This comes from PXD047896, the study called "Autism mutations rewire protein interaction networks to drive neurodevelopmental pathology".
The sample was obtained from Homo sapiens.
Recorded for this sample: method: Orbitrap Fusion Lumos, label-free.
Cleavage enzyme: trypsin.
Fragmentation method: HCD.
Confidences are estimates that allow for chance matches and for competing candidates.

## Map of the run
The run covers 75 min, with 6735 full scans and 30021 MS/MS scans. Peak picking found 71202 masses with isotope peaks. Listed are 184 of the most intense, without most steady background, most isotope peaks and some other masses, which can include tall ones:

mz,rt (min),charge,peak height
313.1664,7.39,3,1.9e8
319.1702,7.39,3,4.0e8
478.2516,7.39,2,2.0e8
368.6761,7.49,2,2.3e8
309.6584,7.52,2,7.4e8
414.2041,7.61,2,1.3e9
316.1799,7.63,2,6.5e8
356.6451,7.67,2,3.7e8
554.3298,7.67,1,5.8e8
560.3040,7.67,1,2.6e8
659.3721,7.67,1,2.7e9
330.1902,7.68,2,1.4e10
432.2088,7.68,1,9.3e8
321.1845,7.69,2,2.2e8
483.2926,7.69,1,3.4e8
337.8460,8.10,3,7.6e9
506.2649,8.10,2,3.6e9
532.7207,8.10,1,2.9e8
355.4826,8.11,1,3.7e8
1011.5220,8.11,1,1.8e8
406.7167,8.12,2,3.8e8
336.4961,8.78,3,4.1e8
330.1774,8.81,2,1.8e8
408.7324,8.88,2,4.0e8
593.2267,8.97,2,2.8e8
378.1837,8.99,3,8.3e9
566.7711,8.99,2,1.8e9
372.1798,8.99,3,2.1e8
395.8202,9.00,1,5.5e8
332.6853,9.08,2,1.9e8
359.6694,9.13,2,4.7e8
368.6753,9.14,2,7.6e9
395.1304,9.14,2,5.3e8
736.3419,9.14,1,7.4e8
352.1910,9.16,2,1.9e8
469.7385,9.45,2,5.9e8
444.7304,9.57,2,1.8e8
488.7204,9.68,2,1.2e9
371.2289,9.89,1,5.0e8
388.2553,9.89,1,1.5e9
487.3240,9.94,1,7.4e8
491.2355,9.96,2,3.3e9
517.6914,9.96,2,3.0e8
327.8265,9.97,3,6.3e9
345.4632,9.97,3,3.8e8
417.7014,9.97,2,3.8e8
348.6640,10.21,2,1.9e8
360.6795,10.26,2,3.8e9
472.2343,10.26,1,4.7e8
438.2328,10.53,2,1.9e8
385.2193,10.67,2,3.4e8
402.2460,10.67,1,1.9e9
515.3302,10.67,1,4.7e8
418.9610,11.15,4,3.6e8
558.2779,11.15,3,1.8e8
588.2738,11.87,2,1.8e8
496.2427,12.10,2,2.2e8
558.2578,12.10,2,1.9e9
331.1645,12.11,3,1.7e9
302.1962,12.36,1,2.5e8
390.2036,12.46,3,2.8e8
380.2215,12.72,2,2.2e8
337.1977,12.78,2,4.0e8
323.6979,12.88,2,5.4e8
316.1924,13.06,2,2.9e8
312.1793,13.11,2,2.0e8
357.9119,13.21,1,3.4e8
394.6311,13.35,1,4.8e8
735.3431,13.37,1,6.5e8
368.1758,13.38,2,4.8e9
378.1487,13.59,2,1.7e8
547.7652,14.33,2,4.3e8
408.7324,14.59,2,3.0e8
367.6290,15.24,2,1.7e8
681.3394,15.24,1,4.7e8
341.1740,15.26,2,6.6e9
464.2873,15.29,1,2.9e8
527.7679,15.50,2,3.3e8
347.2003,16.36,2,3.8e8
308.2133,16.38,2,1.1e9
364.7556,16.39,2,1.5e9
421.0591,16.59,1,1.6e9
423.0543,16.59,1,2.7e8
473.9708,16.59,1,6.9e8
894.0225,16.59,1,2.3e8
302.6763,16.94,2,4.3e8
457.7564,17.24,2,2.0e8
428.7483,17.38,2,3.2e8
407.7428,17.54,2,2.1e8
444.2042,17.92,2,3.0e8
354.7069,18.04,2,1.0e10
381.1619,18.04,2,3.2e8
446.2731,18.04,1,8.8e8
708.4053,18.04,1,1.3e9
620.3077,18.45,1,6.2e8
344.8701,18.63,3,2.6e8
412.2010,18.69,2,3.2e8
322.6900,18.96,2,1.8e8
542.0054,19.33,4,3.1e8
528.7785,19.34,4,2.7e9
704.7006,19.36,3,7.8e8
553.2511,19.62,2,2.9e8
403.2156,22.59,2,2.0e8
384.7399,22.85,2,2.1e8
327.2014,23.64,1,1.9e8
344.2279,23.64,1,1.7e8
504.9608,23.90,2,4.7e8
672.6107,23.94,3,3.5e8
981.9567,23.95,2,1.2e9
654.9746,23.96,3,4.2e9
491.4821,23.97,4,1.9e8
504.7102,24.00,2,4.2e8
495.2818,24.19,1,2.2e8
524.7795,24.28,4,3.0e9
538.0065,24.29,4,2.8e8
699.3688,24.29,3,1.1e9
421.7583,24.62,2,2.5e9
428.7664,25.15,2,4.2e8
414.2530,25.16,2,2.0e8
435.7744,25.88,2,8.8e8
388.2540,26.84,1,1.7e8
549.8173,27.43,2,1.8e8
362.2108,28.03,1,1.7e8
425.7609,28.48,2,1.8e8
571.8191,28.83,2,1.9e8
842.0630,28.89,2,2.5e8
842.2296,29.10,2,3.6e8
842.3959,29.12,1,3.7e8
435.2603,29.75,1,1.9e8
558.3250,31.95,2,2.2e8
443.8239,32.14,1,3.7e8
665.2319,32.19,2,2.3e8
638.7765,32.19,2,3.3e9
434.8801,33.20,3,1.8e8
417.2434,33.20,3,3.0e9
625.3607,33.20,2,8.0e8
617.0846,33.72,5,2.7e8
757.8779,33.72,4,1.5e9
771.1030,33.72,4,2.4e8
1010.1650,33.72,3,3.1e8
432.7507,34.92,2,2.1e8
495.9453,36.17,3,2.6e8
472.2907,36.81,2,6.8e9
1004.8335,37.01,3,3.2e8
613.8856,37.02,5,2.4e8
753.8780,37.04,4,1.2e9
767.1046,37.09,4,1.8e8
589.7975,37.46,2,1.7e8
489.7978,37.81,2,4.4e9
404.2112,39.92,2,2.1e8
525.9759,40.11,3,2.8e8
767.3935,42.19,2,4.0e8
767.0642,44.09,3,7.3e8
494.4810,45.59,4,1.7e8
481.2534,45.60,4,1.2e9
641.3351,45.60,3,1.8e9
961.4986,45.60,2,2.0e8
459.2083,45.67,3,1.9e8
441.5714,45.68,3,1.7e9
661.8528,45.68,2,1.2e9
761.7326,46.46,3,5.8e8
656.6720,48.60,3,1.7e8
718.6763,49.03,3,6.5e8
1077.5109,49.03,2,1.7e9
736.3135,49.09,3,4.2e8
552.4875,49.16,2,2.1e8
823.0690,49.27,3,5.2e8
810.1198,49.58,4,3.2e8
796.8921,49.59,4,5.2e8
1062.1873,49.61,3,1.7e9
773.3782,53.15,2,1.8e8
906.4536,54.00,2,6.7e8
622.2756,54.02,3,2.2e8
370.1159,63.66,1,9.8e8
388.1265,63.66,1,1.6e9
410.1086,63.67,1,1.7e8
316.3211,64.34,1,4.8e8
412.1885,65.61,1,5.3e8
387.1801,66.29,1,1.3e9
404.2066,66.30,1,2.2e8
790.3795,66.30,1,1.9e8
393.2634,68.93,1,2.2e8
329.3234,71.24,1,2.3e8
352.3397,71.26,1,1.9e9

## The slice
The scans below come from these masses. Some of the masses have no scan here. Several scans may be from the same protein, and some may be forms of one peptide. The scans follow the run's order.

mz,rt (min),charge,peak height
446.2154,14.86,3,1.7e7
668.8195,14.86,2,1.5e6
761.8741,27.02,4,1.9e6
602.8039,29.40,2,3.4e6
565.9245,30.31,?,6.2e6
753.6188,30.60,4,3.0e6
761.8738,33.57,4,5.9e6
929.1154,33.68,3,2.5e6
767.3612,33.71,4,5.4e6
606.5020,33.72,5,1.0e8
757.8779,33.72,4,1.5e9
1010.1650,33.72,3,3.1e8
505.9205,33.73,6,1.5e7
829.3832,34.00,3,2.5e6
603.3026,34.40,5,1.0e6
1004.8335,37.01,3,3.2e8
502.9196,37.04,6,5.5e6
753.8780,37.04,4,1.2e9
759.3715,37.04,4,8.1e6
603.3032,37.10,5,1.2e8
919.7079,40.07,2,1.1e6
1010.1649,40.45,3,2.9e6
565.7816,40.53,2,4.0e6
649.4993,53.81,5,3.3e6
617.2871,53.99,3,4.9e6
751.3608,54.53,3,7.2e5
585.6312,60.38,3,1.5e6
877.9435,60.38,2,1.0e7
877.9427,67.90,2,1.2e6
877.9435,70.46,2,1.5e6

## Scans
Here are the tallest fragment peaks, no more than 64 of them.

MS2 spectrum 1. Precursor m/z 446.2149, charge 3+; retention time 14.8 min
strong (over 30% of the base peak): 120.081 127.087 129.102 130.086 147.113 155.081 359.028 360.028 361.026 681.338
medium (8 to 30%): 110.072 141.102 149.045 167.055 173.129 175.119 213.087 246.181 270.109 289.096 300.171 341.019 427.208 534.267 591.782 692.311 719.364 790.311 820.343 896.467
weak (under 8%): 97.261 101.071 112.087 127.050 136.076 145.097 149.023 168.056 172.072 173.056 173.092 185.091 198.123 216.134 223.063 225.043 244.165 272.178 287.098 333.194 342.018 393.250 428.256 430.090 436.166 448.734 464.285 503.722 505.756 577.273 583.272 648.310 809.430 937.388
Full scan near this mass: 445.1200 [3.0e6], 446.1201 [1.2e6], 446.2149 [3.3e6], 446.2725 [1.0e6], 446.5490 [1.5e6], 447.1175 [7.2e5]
Putative peptide: GPDGNSKGC[+57.0215]AFVK
Certainty: very strong
From: CUGBP Elav-like family member 4 (CELF4, Q9BZC1)
Fragment matches: y1 +K 147.11; y2 +V 246.18; y3 +F 393.25; y4 +A 464.29; y6 +GC[+57.0215] 681.34; y7 +K 809.43; y8 +S 896.47; y8²⁺ 448.73; y9²⁺ +N 505.76; y10²⁺ +G 534.27; y11²⁺ +D 591.78; y12³⁺ +P 427.21; b2 +GP 155.08; b3 +D 270.11; y1-H2O 129.10; y1-NH3 130.09; y11-NH3²⁺ 583.27; a2 127.09; internal GN 172.07; internal DG 173.06; internal PD-CO 185.09; internal SK-H2O 198.12; internal PD 213.09; internal SK 216.13; internal DGN 287.10; internal GC[+57.0215]A 289.10; internal GC[+57.0215]AF 436.17; immonium F 120.08

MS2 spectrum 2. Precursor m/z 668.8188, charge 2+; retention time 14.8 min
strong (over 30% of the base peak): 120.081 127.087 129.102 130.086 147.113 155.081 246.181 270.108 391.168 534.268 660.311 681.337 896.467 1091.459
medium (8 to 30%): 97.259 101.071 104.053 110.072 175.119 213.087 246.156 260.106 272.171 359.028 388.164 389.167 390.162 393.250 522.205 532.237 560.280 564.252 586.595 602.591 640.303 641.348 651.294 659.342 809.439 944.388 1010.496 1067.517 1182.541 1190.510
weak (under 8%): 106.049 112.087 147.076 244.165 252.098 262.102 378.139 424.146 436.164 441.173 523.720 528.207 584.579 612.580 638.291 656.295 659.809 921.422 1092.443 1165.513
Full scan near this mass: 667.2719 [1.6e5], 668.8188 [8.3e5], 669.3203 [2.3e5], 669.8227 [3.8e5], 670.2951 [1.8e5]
Same neutral mass as scan 1, at another charge and at about the same time. The peaks in common include that scan's b3, y1, y2, y3, y6, y7, y8 and y10²⁺.
Putative peptide: GPDGNSKGC[+57.0215]AFVK
Certainty: very strong
From: CUGBP Elav-like family member 4 (CELF4, Q9BZC1)
Fragment matches: y1 +K 147.11; y2 +V 246.18; y3 +F 393.25; y6 +GC[+57.0215]A 681.34; y7 +K 809.44; y8 +S 896.47; y9 +N 1010.50; y10 +G 1067.52; y10²⁺ 534.27; y11 +D 1182.54; y12²⁺ +P 640.30; b2 +GP 155.08; b3 +D 270.11; b5 +GN 441.17; b6 +S 528.21; b7 +K 656.30; b10 +GC[+57.0215]A 944.39; b11 +F 1091.46; b12 +V 1190.51; y1-H2O 129.10; y1-NH3 130.09; y11-NH3 1165.51; b3-H2O 252.10; b5-NH3 424.15; b7-H2O 638.29; a2 127.09; prec-H2O²⁺ 659.81; prec-NH3²⁺ 660.31; internal PD 213.09; internal GC[+57.0215]AF 436.16; immonium F 120.08

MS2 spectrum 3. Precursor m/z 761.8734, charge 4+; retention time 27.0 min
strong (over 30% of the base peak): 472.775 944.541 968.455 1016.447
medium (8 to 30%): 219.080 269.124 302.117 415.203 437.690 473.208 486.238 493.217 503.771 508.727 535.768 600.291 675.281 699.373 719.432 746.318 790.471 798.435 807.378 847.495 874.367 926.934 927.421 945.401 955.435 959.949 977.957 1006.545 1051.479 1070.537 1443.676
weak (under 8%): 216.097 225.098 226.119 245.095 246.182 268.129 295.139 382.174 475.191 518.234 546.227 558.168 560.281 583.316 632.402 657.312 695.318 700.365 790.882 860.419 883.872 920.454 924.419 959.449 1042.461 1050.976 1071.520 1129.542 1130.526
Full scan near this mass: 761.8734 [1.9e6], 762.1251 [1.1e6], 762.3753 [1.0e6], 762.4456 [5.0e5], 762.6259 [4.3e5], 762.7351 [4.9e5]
Putative peptide: YSSHAEAQAAINALH[+15.9949]GSQTM[+15.9949]PGASSSLVVK
Certainty: moderate
From: CUGBP Elav-like family member 4 (CELF4, Q9BZC1), if the peptide is right
Fragment matches: y2 +VK 246.18; y6 632.40; y7 +S 719.43; y8 +A 790.47; y9 +G 847.50; y10 +P 944.54; y10²⁺ 472.78; b4 475.19; b5 +A 546.23; b6 +E 675.28; b7 +A 746.32; b8 +Q 874.37; b8²⁺ 437.69; b9 +A 945.40; b9²⁺ 473.21; b10 +A 1016.45; b10²⁺ 508.73; b11 +I 1129.54; b15²⁺ 790.88; b18²⁺ +GSQ 926.93; b20²⁺ +TM[+15.9949] 1050.98; b19-H2O²⁺ 968.46; b20-NH3²⁺ 1042.46; a5 518.23; internal SQ 216.10; internal SH 225.10; internal PGA 226.12; internal M[+15.9949]P 245.10; internal M[+15.9949]PG 302.12; b20²⁺ iso1 1051.48

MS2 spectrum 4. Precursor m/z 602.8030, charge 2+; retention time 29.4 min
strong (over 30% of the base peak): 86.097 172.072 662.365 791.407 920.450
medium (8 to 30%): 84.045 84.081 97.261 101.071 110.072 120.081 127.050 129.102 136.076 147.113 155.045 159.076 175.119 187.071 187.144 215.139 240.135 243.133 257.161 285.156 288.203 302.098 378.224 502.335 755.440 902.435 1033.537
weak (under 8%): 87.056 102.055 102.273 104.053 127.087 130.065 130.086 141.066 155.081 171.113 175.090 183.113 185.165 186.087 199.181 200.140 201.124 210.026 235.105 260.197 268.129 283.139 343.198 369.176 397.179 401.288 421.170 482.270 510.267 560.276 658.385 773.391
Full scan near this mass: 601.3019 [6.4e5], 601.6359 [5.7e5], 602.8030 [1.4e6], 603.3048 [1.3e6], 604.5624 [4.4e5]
Putative peptide: GNIEEC[+57.0215]TILR
Certainty: very strong
From: CUGBP Elav-like family member 4 (CELF4, Q9BZC1)
Fragment matches: y1 +R 175.12; y2 +L 288.20; y3 +I 401.29; y4 +T 502.34; y5 +C[+57.0215] 662.37; y6 +E 791.41; y7 +E 920.45; y8 +I 1033.54; b2 +GN 172.07; b3 +I 285.16; y6-H2O 773.39; y7-H2O 902.44; b2-NH3 155.05; b3-NH3 268.13; a3 257.16; internal TI-CO 187.14; internal TI 215.14; internal IE 243.13; immonium E-H2O 84.05; immonium L/I 86.10; immonium N 87.06; immonium E 102.06

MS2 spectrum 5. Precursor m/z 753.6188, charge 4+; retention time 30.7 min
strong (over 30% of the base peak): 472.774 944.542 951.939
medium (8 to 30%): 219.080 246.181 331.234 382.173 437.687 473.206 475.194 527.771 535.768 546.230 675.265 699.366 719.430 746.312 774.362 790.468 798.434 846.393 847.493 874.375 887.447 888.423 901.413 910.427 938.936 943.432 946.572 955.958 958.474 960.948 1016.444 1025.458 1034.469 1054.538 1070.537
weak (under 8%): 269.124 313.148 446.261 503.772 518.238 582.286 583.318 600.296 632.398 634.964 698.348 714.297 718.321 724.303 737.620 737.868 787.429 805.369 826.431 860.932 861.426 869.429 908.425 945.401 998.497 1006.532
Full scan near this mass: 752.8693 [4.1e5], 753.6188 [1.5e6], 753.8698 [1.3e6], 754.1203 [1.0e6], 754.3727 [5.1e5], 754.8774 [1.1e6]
Putative peptide: YSSHAEAQAAIN[-17.0265]ALHGSQTM[+15.9949]PGASSSLVVK
Certainty: moderate
From: CUGBP Elav-like family member 4 (CELF4, Q9BZC1), if the peptide is right
Fragment matches: y2 +VK 246.18; y6 632.40; y7 +S 719.43; y8 +A 790.47; y9 +G 847.49; y10 +P 944.54; y10²⁺ 472.77; b4 475.19; b5 +A 546.23; b6 +E 675.27; b7 +A 746.31; b8 +Q 874.38; b8²⁺ 437.69; b9 +A 945.40; b9²⁺ 473.21; b10 +A 1016.44; b15²⁺ 774.36; b17²⁺ +GS 846.39; b18²⁺ +Q 910.43; b19²⁺ +T 960.95; b20²⁺ +M[+15.9949] 1034.47; b18-H2O²⁺ 901.41; b19-H2O²⁺ 951.94; b20-H2O²⁺ 1025.46; a5 518.24; prec-CH4SO⁴⁺ 737.62; internal PGAS 313.15; prec-CH4SO⁴⁺ iso1 737.87

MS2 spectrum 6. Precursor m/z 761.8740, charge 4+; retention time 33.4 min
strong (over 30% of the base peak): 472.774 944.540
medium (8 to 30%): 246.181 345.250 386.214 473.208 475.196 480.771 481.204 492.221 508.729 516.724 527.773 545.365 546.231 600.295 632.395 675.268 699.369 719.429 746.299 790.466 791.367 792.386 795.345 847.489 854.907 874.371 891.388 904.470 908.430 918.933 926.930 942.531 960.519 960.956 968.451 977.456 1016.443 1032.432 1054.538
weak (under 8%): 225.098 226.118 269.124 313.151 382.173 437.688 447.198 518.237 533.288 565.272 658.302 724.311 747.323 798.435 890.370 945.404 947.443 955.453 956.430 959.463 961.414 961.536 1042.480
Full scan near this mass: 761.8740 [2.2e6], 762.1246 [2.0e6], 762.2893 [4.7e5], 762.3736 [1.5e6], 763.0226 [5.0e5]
Putative peptide: YSSHAEAQAAINALHGSQTM[+15.9949]P[+15.9949]GASSSLVVK
Certainty: very weak
Other candidates: YSSHAEAQAAINALH[+15.9949]GSQTM[+15.9949]PGASSSLVVK (very weak)
The doubt is over which residue is modified.
From: CUGBP Elav-like family member 4 (CELF4, Q9BZC1), if the peptide is right
Fragment matches, taking the likeliest candidate: y2 +VK 246.18; y3 +V 345.25; y5 +SL 545.37; y6 +S 632.40; y7 +S 719.43; y8 +A 790.47; y9 +G 847.49; y10²⁺ +P[+15.9949] 480.77; b4 475.20; b5 +A 546.23; b6 +E 675.27; b8 +AQ 874.37; b8²⁺ 437.69; b9 +A 945.40; b9²⁺ 473.21; b10 +A 1016.44; b10²⁺ 508.73; b11²⁺ +I 565.27; b17²⁺ 854.91; b18²⁺ +Q 918.93; y10-H2O 942.53; b19-NH3²⁺ 960.96; a4 447.20; a5 518.24

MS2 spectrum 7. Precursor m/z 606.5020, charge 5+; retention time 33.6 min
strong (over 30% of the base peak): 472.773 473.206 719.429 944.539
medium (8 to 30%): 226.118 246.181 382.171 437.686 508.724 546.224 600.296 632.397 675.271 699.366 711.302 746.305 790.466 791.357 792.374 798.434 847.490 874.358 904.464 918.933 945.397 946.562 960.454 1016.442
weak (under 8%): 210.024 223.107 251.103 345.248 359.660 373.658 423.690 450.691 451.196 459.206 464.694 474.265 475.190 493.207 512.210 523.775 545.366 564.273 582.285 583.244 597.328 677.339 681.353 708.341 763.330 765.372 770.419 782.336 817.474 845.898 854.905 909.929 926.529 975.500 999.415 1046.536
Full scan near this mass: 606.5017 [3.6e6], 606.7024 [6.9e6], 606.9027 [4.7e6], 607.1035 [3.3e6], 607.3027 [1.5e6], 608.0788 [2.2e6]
Putative peptide: YSSHAEAQAAINALHGSQTM[+15.9949]PGASSSLVVK
Certainty: very strong
From: CUGBP Elav-like family member 4 (CELF4, Q9BZC1)
Fragment matches: y2 +VK 246.18; y3 +V 345.25; y5 +SL 545.37; y6 +S 632.40; y7 +S 719.43; y8 +A 790.47; y9 +G 847.49; y10 +P 944.54; y10²⁺ 472.77; b2 +YS 251.10; b4 +SH 475.19; b5 +A 546.22; b6 +E 675.27; b7 +A 746.31; b7²⁺ 373.66; b8²⁺ +Q 437.69; b9 +A 945.40; b9²⁺ 473.21; b10 +A 1016.44; b10²⁺ 508.72; b17²⁺ 854.91; b18²⁺ +Q 918.93; y10-H2O 926.53; b9-NH3²⁺ 464.69; b10-NH3 999.42; b17-H2O²⁺ 845.90; b18-H2O²⁺ 909.93; b19-H2O²⁺ 960.45; a2 223.11; internal PGA 226.12

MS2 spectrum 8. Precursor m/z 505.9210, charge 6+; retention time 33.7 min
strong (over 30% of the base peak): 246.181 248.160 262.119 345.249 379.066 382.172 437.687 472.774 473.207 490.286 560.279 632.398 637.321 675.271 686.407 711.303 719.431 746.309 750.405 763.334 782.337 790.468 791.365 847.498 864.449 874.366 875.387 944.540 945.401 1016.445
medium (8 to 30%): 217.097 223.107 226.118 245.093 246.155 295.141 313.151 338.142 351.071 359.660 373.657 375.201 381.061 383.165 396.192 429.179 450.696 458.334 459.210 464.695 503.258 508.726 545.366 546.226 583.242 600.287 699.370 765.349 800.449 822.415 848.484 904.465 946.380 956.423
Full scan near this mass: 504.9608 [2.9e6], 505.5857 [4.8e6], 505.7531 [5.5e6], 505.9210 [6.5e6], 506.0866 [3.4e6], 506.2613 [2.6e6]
Putative peptide: YSSHAEAQAAINALHGSQTM[+15.9949]PGASSSLVVK selected as M+2
Certainty: strong
From: CUGBP Elav-like family member 4 (CELF4, Q9BZC1)
Fragment matches: y2 +VK 246.18; y3 +V 345.25; y4 +L 458.33; y5 +S 545.37; y6 +S 632.40; y7 +S 719.43; y8 +A 790.47; y9 +G 847.50; y10 +P 944.54; y10²⁺ 472.77; b5 546.23; b6 +E 675.27; b6²⁺ 338.14; b7 +A 746.31; b7²⁺ 373.66; b8 +Q 874.37; b8²⁺ 437.69; b9 +A 945.40; b9²⁺ 473.21; b10 +A 1016.45; b10²⁺ 508.73; b8-NH3²⁺ 429.18; b9-NH3²⁺ 464.70; a2 223.11; internal PGA 226.12; internal PGAS 313.15; internal SSHA 383.17

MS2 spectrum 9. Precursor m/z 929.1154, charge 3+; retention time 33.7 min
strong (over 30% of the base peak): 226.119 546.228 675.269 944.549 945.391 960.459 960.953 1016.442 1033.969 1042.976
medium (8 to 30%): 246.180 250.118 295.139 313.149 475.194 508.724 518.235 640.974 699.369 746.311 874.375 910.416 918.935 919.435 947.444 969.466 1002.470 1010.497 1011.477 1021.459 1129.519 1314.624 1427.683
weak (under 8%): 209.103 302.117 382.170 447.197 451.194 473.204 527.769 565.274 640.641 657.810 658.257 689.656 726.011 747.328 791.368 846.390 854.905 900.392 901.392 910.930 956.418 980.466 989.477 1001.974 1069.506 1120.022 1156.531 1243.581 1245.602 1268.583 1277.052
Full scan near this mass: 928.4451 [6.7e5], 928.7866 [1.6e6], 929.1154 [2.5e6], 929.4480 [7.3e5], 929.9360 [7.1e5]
Compared with scan 7, this peptide measures about 243.15 Da lighter. Shared peaks include that scan's b6, b7, b9, b9²⁺, b10, b10²⁺, b17²⁺ and b18²⁺.
Putative peptide: YSSHAEAQAAINALHGSQTMPGASSSLV
Certainty: very strong
From: CUGBP Elav-like family member 4 (CELF4, Q9BZC1)
Fragment matches: b4 475.19; b5 +A 546.23; b6 +E 675.27; b7 +A 746.31; b8 +Q 874.38; b9 +A 945.39; b9²⁺ 473.20; b10 +A 1016.44; b10²⁺ 508.72; b11 +I 1129.52; b11²⁺ 565.27; b12 +N 1243.58; b13 +A 1314.62; b13²⁺ 657.81; b14 +L 1427.68; b17²⁺ +HGS 854.91; b18²⁺ +Q 918.94; b19²⁺ +T 969.47; y8-H2O 699.37; b17-NH3²⁺ 846.39; b18-NH3²⁺ 910.42; b19-H2O²⁺ 960.46; b19-NH3²⁺ 960.95; a4 447.20; a5 518.24; internal HA 209.10; internal PGA 226.12; internal PGAS 313.15; b18²⁺ iso1 919.44

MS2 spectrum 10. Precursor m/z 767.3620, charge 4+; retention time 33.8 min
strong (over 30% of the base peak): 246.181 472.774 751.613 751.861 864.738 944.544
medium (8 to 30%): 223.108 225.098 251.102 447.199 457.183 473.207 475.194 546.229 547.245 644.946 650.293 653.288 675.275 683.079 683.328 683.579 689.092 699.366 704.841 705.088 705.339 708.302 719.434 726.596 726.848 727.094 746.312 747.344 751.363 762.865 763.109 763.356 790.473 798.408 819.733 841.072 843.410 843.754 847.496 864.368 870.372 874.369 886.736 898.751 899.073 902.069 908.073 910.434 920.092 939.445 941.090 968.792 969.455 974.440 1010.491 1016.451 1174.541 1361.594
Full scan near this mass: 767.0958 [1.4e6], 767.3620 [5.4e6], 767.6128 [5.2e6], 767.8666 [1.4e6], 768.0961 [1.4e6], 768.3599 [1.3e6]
Putative peptide: unidentified

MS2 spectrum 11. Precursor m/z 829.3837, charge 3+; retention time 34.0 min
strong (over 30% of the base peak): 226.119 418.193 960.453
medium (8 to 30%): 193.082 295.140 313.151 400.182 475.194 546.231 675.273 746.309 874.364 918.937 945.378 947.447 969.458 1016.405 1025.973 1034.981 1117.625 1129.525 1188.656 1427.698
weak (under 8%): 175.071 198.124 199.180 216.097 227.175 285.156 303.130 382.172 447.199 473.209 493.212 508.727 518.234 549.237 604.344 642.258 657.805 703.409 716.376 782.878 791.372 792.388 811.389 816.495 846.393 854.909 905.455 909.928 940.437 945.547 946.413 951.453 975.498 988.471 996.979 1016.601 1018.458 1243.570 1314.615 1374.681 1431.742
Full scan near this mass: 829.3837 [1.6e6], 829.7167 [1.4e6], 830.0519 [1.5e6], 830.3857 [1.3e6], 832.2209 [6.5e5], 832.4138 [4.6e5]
Relative to scan 9, the neutral mass is about 299.20 Da lighter. Shared peaks include scan 9's b11, b12, b13, b13²⁺, b14, b17²⁺, b18²⁺ and b19²⁺.
Putative peptide: YSSHAEAQAAINALHGSQTMPGASS
Certainty: very strong
From: CUGBP Elav-like family member 4 (CELF4, Q9BZC1)
Fragment matches: y2 +SS 193.08; y5 +PGA 418.19; y6 +M 549.24; b4 475.19; b5 +A 546.23; b6 +E 675.27; b7 +A 746.31; b8 +Q 874.36; b9²⁺ +A 473.21; b10²⁺ +A 508.73; b11 +I 1129.53; b12 +N 1243.57; b13 +A 1314.62; b13²⁺ 657.81; b14 +L 1427.70; b15²⁺ +H 782.88; b16²⁺ +G 811.39; b17²⁺ +S 854.91; b18²⁺ +Q 918.94; b19²⁺ +T 969.46; b20²⁺ +M 1034.98; y2-H2O 175.07; y4-H2O 303.13; y5-H2O 400.18; b17-NH3²⁺ 846.39; b18-H2O²⁺ 909.93; b19-H2O²⁺ 960.45; b20-H2O²⁺ 1025.97; a4 447.20; a5 518.23; internal SQ 216.10; internal PGA 226.12; internal PGAS 313.15

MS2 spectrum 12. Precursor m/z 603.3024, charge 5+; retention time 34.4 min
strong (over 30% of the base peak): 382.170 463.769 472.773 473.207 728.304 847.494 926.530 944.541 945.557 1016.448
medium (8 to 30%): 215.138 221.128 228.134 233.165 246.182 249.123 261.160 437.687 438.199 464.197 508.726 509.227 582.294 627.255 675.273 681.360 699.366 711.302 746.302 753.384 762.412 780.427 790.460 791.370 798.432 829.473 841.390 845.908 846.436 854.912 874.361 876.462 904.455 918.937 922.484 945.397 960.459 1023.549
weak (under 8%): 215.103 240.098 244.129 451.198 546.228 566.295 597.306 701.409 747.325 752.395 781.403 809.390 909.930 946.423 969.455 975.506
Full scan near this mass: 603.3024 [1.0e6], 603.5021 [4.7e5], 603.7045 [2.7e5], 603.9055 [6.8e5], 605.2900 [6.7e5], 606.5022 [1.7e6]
Relative to scan 7, the neutral mass is about 16.00 Da lighter. Shared peaks include that scan's b10²⁺, b17²⁺, b18²⁺, y2, y8, y9, y10 and y10²⁺.
Putative peptide: YSSHAEAQAAINALHGSQTMPGASSSLVVK
Certainty: strong
From: CUGBP Elav-like family member 4 (CELF4, Q9BZC1)
Fragment matches: y2 +VK 246.18; y8 790.46; y9 +G 847.49; y10 +P 944.54; y10²⁺ 472.77; b5 546.23; b6 +E 675.27; b7 +A 746.30; b8 +Q 874.36; b8²⁺ 437.69; b9 +A 945.40; b9²⁺ 473.21; b10 +A 1016.45; b10²⁺ 508.73; b17²⁺ 854.91; b18²⁺ +Q 918.94; b19²⁺ +T 969.46; y7-H2O 701.41; y9-H2O 829.47; y10-H2O 926.53; y10-H2O²⁺ 463.77; y18-H2O²⁺ 876.46; b7-H2O 728.30; b9-H2O²⁺ 464.20; b17-H2O²⁺ 845.91; b18-H2O²⁺ 909.93; b19-H2O²⁺ 960.46; internal IN 228.13; b10²⁺ iso1 509.23

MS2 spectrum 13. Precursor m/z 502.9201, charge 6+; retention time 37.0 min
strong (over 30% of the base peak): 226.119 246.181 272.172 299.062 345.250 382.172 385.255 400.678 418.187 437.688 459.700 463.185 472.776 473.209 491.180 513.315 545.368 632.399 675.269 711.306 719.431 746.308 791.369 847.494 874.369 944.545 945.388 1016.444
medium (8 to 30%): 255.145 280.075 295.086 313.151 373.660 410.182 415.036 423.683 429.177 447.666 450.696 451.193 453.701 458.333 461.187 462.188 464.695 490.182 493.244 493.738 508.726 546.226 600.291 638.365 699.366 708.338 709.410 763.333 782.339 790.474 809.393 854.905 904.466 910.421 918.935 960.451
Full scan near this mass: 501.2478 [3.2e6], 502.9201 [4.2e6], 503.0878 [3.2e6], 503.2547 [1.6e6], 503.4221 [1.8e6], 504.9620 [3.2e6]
Same neutral mass as scan 12, in a different charge state, but 3 min later. Shared peaks include that scan's b10²⁺, b17²⁺, b18²⁺, y2, y8, y9, y10 and y10²⁺.
Putative peptide: YSSHAEAQAAINALHGSQTMPGASSSLVVK
Certainty: very strong
From: CUGBP Elav-like family member 4 (CELF4, Q9BZC1)
Fragment matches: y2 +VK 246.18; y3 +V 345.25; y4 +L 458.33; y5 +S 545.37; y6 +S 632.40; y7 +S 719.43; y8 +A 790.47; y9 +G 847.49; y10 +P 944.55; y10²⁺ 472.78; b5 546.23; b6 +E 675.27; b7 +A 746.31; b7²⁺ 373.66; b8 +Q 874.37; b8²⁺ 437.69; b9²⁺ +A 473.21; b10 +A 1016.44; b10²⁺ 508.73; b17²⁺ 854.91; b18²⁺ +Q 918.94; b8-NH3²⁺ 429.18; b9-NH3²⁺ 464.70; b18-NH3²⁺ 910.42; b19-H2O²⁺ 960.45; internal PGA 226.12; internal PGAS 313.15; internal HGSQ 410.18

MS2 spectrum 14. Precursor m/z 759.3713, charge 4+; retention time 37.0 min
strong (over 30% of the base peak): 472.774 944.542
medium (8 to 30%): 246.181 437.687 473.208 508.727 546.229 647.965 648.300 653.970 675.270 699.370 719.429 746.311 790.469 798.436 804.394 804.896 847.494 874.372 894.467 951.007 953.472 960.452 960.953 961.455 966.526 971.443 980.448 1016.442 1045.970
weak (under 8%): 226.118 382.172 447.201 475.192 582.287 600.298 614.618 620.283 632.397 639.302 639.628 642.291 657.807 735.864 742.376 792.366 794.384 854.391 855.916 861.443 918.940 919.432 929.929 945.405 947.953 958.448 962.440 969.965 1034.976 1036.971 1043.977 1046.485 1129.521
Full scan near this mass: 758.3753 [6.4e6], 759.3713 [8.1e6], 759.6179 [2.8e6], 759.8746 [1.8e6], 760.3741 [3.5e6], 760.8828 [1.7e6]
Putative peptide: not identified

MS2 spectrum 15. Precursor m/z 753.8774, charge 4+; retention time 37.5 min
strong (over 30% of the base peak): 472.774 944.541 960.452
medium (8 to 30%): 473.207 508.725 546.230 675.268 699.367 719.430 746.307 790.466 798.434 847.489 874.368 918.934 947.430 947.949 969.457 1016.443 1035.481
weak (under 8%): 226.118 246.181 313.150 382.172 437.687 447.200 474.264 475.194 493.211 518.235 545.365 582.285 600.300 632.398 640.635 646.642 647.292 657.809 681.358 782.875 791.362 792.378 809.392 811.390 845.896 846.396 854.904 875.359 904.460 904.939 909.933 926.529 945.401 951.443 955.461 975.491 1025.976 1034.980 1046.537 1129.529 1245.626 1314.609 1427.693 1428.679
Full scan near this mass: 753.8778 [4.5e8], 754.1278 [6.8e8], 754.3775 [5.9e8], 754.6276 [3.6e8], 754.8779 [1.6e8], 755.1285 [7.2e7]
The same neutral mass as scan 13, at another charge. Shared peaks include scan 13's y2, y5, y6, y7, y8, y9, y10 and y10²⁺.
Putative peptide: YSSHAEAQAAINALHGSQTMPGASSSLVVK
Certainty: very strong
From: CUGBP Elav-like family member 4 (CELF4, Q9BZC1)
Fragment matches: y2 +VK 246.18; y5 +SLV 545.37; y6 +S 632.40; y7 +S 719.43; y8 +A 790.47; y9 +G 847.49; y10 +P 944.54; y10²⁺ 472.77; b4 475.19; b5 +A 546.23; b6 +E 675.27; b7 +A 746.31; b8 +Q 874.37; b8²⁺ 437.69; b9 +A 945.40; b9²⁺ 473.21; b10 +A 1016.44; b10²⁺ 508.73; b11 +I 1129.53; b13 +NA 1314.61; b13²⁺ 657.81; b14 +L 1427.69; b15²⁺ +H 782.88; b16²⁺ +G 811.39; b17²⁺ +S 854.90; b18²⁺ +Q 918.93; b19²⁺ +T 969.46; b19³⁺ 646.64; b20²⁺ +M 1034.98; y10-H2O 926.53; b17-H2O²⁺ 845.90; b17-NH3²⁺ 846.40; b18-H2O²⁺ 909.93; b19-H2O²⁺ 960.45; b20-H2O²⁺ 1025.98; a4 447.20; a5 518.24; internal PGA 226.12; internal PGAS 313.15; b20²⁺ iso1 1035.48

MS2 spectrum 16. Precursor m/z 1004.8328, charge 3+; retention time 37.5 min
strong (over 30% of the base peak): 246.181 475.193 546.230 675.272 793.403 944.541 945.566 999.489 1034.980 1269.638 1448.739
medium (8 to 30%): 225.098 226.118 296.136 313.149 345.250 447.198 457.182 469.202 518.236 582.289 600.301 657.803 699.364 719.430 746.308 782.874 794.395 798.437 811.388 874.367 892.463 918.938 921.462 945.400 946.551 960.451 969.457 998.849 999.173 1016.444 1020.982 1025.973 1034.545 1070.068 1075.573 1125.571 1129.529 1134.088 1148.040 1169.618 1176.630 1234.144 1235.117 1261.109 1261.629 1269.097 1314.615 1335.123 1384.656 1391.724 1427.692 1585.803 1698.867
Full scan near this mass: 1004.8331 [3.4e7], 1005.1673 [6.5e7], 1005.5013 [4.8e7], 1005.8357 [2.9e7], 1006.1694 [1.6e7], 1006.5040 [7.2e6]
Same neutral mass as scan 13, in a different charge state. Recurring here: that scan's b7, b8, b10, b18²⁺, y2, y3, y7 and y10.
Putative peptide: YSSHAEAQAAINALHGSQTMPGASSSLVVK
Certainty: very strong
From: CUGBP Elav-like family member 4 (CELF4, Q9BZC1)
Fragment matches: y2 +VK 246.18; y3 +V 345.25; y7 719.43; y10 +PGA 944.54; y11 +M 1075.57; y12 +T 1176.63; y14 +SQ 1391.72; y15 +G 1448.74; y16 +H 1585.80; y16²⁺ 793.40; y17 +L 1698.87; y21²⁺ 1034.55; y22²⁺ +A 1070.07; y23²⁺ +Q 1134.09; y24²⁺ +A 1169.62; y25²⁺ +E 1234.14; y26²⁺ +A 1269.64; y27³⁺ +H 892.46; y28³⁺ +S 921.46; b4 475.19; b5 +A 546.23; b6 +E 675.27; b7 +A 746.31; b8 +Q 874.37; b9 +A 945.40; b10 +A 1016.44; b11 +I 1129.53; b13 +NA 1314.62; b13²⁺ 657.80; b14 +L 1427.69; b15²⁺ +H 782.87; b16²⁺ +G 811.39; b18²⁺ +SQ 918.94; b19²⁺ +T 969.46; b20²⁺ +M 1034.98; y23-NH3²⁺ 1125.57; b4-H2O 457.18; b19-H2O²⁺ 960.45; b20-H2O²⁺ 1025.97; a4 447.20; a5 518.24; internal SH 225.10; internal PGA 226.12; internal SHA 296.14; internal PGAS 313.15

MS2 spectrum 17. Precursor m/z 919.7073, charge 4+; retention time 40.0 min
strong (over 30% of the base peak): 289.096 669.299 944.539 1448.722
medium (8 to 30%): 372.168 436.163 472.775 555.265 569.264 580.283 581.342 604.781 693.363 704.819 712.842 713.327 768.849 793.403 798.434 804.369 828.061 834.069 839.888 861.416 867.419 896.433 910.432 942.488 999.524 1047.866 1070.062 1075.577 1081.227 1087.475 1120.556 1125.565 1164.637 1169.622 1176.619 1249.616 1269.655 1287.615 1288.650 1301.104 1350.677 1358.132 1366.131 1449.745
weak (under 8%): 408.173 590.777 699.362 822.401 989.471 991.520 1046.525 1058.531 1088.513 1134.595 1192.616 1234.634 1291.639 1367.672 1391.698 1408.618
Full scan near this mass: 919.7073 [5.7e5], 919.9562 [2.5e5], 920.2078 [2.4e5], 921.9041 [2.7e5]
Putative peptide: GC[+57.0215]AFVKYSSHAEAQAAINALHGSQTMPGASSSLVVK selected as M+1
Certainty: strong
From: CUGBP Elav-like family member 4 (CELF4, Q9BZC1)
Fragment matches: y10 944.54; y10²⁺ 472.78; y11 +M 1075.58; y12 +T 1176.62; y14 +SQ 1391.70; y15 +G 1448.72; y16²⁺ +H 793.40; y19²⁺ +NAL 942.49; y22²⁺ +AAI 1070.06; y24²⁺ +AQ 1169.62; y26²⁺ +AE 1269.66; b3 +GC[+57.0215]A 289.10; b4 +F 436.16; b10²⁺ 569.26; b11²⁺ +A 604.78; b12²⁺ +E 669.30; b13 +A 1408.62; b13²⁺ 704.82; b14²⁺ +Q 768.85; b15²⁺ +A 804.37; b16²⁺ +A 839.89; b17²⁺ +I 896.43; b25³⁺ 867.42; b26²⁺ +M 1366.13; y23-NH3²⁺ 1125.57; b25-H2O²⁺ 1291.64; a4 408.17

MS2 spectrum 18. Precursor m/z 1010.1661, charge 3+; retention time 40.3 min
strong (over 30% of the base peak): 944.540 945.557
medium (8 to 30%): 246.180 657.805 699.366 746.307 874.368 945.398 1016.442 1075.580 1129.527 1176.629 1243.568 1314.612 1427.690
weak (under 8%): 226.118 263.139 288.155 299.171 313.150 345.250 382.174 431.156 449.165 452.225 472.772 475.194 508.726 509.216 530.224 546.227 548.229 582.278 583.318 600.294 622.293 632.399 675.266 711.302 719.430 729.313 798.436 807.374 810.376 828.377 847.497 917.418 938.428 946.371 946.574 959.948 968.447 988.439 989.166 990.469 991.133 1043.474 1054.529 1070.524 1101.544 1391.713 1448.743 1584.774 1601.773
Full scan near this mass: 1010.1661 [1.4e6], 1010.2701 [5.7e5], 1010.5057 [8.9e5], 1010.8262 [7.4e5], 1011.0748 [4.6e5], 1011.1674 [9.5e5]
The same neutral mass as scan 7, in a different charge state, but 7 min later. A modification may sit on another residue here, which would move the fragments between the two sites. The peaks in common include scan 7's b10²⁺, y2, y3, y6, y7, y9, y10 and y10²⁺.
Putative peptide: YSSHAEAQAAINALH[+15.9949]GSQTMPGASSSLVVK
Certainty: very strong
From: CUGBP Elav-like family member 4 (CELF4, Q9BZC1)
Fragment matches: y2 +VK 246.18; y3 +V 345.25; y6 +SSL 632.40; y7 +S 719.43; y9 +GA 847.50; y10 +P 944.54; y10²⁺ 472.77; y11 +M 1075.58; y12 +T 1176.63; y14 +SQ 1391.71; y15 +G 1448.74; y16 +H[+15.9949] 1601.77; b4 475.19; b5 +A 546.23; b6 +E 675.27; b7 +A 746.31; b8 +Q 874.37; b9 +A 945.40; b10 +A 1016.44; b10²⁺ 508.73; b11 +I 1129.53; b12 +N 1243.57; b12²⁺ 622.29; b13 +A 1314.61; b13²⁺ 657.81; b14 +L 1427.69; y16-NH3 1584.77; b16-H2O²⁺ 810.38; b19-H2O²⁺ 968.45; internal PGA 226.12; internal SSL 288.16; internal AIN 299.17; internal PGAS 313.15; internal NALH[+15.9949] 452.23

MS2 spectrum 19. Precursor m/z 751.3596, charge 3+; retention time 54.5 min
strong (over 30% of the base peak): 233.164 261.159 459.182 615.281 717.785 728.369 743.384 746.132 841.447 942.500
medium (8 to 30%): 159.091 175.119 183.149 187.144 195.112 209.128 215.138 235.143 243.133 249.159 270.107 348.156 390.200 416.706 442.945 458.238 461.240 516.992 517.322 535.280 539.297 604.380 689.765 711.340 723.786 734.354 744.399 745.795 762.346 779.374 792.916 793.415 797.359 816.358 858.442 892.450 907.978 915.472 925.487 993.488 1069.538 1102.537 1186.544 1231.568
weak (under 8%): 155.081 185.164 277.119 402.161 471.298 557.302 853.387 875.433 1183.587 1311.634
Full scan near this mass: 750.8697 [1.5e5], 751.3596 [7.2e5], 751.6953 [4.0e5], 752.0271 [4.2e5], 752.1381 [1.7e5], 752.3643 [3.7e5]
Putative peptide: LFEAFGNIEEC[+57.0215]TILRGPDGN
Certainty: very strong
From: CUGBP Elav-like family member 4 (CELF4, Q9BZC1)
Fragment matches: y4 402.16; y5 +G 459.18; y6 +R 615.28; y7 +L 728.37; y8 +I 841.45; y9 +T 942.50; y10 +C[+57.0215] 1102.54; y11 +E 1231.57; b2 +LF 261.16; b3 +E 390.20; b4 +A 461.24; b7 +FGN 779.37; b8 +I 892.45; y7-NH3 711.34; y9-NH3 925.49; b7-NH3 762.35; b8-NH3 875.43; a2 233.16; internal GPD 270.11; internal FEA 348.16

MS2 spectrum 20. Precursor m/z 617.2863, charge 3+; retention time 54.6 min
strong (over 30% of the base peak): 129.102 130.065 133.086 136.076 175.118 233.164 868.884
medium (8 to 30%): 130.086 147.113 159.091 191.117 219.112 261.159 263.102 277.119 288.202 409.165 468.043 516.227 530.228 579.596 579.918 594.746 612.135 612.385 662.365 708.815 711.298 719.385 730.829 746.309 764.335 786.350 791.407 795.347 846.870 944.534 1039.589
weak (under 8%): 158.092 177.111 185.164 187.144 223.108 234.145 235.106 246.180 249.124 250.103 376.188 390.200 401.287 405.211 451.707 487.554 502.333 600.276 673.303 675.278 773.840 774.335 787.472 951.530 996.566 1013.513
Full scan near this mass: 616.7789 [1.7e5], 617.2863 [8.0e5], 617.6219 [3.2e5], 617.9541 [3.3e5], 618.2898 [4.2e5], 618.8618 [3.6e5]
Against scan 4, the neutral mass is about 645.25 Da heavier. Recurring here: that scan's y1, y2, y3, y4, y5 and y6.
Putative peptide: LFEAFGNIEEC[+57.0215]TILR with a calcium ion in place of two protons (+37.947 Da) (unlocalised)
Certainty: strong
From: CUGBP Elav-like family member 4 (CELF4, Q9BZC1)
Fragment matches: y1 +R 175.12; y2 +L 288.20; y3 +I 401.29; y4 +T 502.33; y5 +C[+57.0215] 662.37; y6 +E 791.41; y12²⁺ 730.83; y12³⁺ 487.55; y13²⁺ +E 795.35; y14²⁺ +F 868.88; b2 +LF 261.16; b3 +E 390.20; y1-NH3 158.09; y13-H2O²⁺ 786.35; a2 233.16

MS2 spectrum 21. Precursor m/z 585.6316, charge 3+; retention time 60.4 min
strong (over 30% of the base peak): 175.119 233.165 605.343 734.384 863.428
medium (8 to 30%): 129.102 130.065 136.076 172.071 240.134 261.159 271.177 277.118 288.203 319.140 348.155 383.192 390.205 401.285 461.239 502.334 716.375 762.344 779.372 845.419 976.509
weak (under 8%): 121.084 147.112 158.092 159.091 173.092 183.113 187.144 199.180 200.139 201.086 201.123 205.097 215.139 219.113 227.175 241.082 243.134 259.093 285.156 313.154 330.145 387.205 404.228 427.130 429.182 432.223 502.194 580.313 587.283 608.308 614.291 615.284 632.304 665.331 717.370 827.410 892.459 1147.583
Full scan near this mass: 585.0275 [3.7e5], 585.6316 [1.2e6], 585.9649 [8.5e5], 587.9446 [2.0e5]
Compared with scan 20, this peptide measures about 94.96 Da lighter. Recurring here: that scan's b2, b3, y1, y2, y3 and y4.
Putative peptide: LFEAFGNIEECTILR
Certainty: very strong
From: CUGBP Elav-like family member 4 (CELF4, Q9BZC1)
Fragment matches: y1 +R 175.12; y2 +L 288.20; y3 +I 401.29; y4 +T 502.33; y5 +C 605.34; y6 +E 734.38; y7 +E 863.43; y7²⁺ 432.22; y8 +I 976.51; y10 +GN 1147.58; b2 +LF 261.16; b3 +E 390.21; b4 +A 461.24; b5 +F 608.31; b6 +G 665.33; b7 +N 779.37; b8 +I 892.46; y1-NH3 158.09; y2-NH3 271.18; y6-H2O 716.38; y6-NH3 717.37; y7-H2O 845.42; b7-NH3 762.34; a2 233.17; a5 580.31; internal GN 172.07; internal EA-CO 173.09; internal TI-CO 187.14; internal IL-CO 199.18; internal EA 201.09; internal FG 205.10; internal TI 215.14; internal AF 219.11; internal IL 227.18; internal EE-H2O 241.08; internal IE 243.13; internal EE 259.09; internal FE 277.12; internal GNI 285.16; internal FGN 319.14; internal FEA-H2O 330.15; internal FEA 348.16

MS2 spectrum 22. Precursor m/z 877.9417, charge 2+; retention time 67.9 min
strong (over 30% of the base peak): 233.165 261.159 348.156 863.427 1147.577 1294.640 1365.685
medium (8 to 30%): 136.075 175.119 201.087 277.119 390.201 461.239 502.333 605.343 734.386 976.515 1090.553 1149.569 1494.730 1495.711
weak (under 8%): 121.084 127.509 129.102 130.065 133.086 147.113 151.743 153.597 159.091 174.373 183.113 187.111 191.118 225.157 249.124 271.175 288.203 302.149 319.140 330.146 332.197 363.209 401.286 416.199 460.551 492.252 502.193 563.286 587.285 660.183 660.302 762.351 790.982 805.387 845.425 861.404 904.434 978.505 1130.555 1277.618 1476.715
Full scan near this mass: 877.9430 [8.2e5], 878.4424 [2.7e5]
Same neutral mass as scan 21, in a different charge state, but 8 min later. The peaks in common include that scan's y2, y3, y4, y5, y6, y7, y8 and y10.
Putative peptide: LFEAFGNIEECTILR
Certainty: very strong
From: CUGBP Elav-like family member 4 (CELF4, Q9BZC1)
Fragment matches: y1 +R 175.12; y2 +L 288.20; y3 +I 401.29; y4 +T 502.33; y5 +C 605.34; y6 +E 734.39; y7 +E 863.43; y8 +I 976.52; y9 +N 1090.55; y10 +G 1147.58; y11 +F 1294.64; y12 +A 1365.69; y13 +E 1494.73; b2 +LF 261.16; b3 +E 390.20; b4 +A 461.24; y2-NH3 271.18; y7-H2O 845.43; y10-NH3 1130.56; y11-NH3 1277.62; y13-H2O 1476.72; b7-NH3 762.35; a2 233.17; internal EA 201.09; internal FE-CO 249.12; internal FE 277.12; internal FGN 319.14; internal FEA-H2O 330.15; internal FEA 348.16

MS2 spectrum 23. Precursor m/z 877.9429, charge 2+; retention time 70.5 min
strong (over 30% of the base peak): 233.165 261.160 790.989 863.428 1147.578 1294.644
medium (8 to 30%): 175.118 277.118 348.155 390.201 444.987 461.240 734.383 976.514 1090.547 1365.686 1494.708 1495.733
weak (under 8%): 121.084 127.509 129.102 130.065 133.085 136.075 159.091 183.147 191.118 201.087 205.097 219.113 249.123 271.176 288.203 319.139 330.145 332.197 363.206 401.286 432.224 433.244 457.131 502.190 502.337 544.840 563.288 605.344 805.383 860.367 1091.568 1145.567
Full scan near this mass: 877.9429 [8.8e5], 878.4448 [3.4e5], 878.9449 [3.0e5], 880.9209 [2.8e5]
The same neutral mass as scan 21, at another charge, but 10 min later. Recurring here: scan 21's y2, y3, y4, y5, y6, y7, y8 and y10.
Putative peptide: LFEAFGNIEECTILR
Certainty: very strong
From: CUGBP Elav-like family member 4 (CELF4, Q9BZC1)
Fragment matches: y1 +R 175.12; y2 +L 288.20; y3 +I 401.29; y4 +T 502.34; y5 +C 605.34; y6 +E 734.38; y7 +E 863.43; y8 +I 976.51; y9 +N 1090.55; y10 +G 1147.58; y11 +F 1294.64; y12 +A 1365.69; b2 +LF 261.16; b3 +E 390.20; b4 +A 461.24; y2-NH3 271.18; a2 233.17; a4 433.24; internal AF-CO 191.12; internal EA 201.09; internal FG 205.10; internal AF 219.11; internal FE-CO 249.12; internal FE 277.12; internal FGN 319.14; internal FEA-H2O 330.15; internal FEA 348.16; internal FGNI 432.22

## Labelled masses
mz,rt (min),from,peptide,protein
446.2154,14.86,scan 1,GPDGNSKGC[+57.0215]AFVK,CELF4
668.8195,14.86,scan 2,GPDGNSKGC[+57.0215]AFVK,CELF4
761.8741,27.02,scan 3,YSSHAEAQAAINALH[+15.9949]GSQTM[+15.9949]PGASSSLVVK (uncertain),"CELF4, if the peptide is right"
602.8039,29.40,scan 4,GNIEEC[+57.0215]TILR,CELF4
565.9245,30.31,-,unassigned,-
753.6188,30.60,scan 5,YSSHAEAQAAIN[-17.0265]ALHGSQTM[+15.9949]PGASSSLVVK (uncertain),"CELF4, if the peptide is right"
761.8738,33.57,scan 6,YSSHAEAQAAINALHGSQTM[+15.9949]P[+15.9949]GASSSLVVK (only a guess),"CELF4, if the peptide is right"
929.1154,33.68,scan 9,YSSHAEAQAAINALHGSQTMPGASSSLV,CELF4
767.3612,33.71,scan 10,unassigned,-
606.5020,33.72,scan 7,YSSHAEAQAAINALHGSQTM[+15.9949]PGASSSLVVK,CELF4
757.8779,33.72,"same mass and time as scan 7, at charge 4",YSSHAEAQAAINALHGSQTM[+15.9949]PGASSSLVVK,CELF4
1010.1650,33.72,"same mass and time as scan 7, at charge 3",YSSHAEAQAAINALHGSQTM[+15.9949]PGASSSLVVK,CELF4
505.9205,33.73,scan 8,YSSHAEAQAAINALHGSQTM[+15.9949]PGASSSLVVK selected as M+2,CELF4
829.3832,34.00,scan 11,YSSHAEAQAAINALHGSQTMPGASS,CELF4
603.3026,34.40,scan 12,YSSHAEAQAAINALHGSQTMPGASSSLVVK,CELF4
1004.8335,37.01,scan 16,YSSHAEAQAAINALHGSQTMPGASSSLVVK,CELF4
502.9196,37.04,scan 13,YSSHAEAQAAINALHGSQTMPGASSSLVVK,CELF4
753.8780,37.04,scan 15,YSSHAEAQAAINALHGSQTMPGASSSLVVK,CELF4
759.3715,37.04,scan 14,unassigned,-
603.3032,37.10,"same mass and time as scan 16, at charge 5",YSSHAEAQAAINALHGSQTMPGASSSLVVK,CELF4
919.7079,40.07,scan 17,GC[+57.0215]AFVKYSSHAEAQAAINALHGSQTMPGASSSLVVK selected as M+1,CELF4
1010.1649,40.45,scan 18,YSSHAEAQAAINALH[+15.9949]GSQTMPGASSSLVVK,CELF4
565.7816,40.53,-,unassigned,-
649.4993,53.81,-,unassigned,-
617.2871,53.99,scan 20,"LFEAFGNIEEC[+57.0215]TILR plus a calcium ion in place of two protons (+37.947 Da), site not determined",CELF4
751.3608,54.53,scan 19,LFEAFGNIEEC[+57.0215]TILRGPDGN,CELF4
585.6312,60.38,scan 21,LFEAFGNIEECTILR,CELF4
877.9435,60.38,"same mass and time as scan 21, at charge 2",LFEAFGNIEECTILR,CELF4
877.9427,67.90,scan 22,LFEAFGNIEECTILR,CELF4
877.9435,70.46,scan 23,LFEAFGNIEECTILR,CELF4

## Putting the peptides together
- Scans 1, 2, 4, 7, 8, 9, 11, 12, 13, 15, 16, 17, 18, 19, 20, 21, 22 and 23: 8 peptides of CUGBP Elav-like family member 4 (CELF4, Q9BZC1). These scans cover residues 171-228 of its 486 residues. Scans 3, 5 and 6 may belong here too.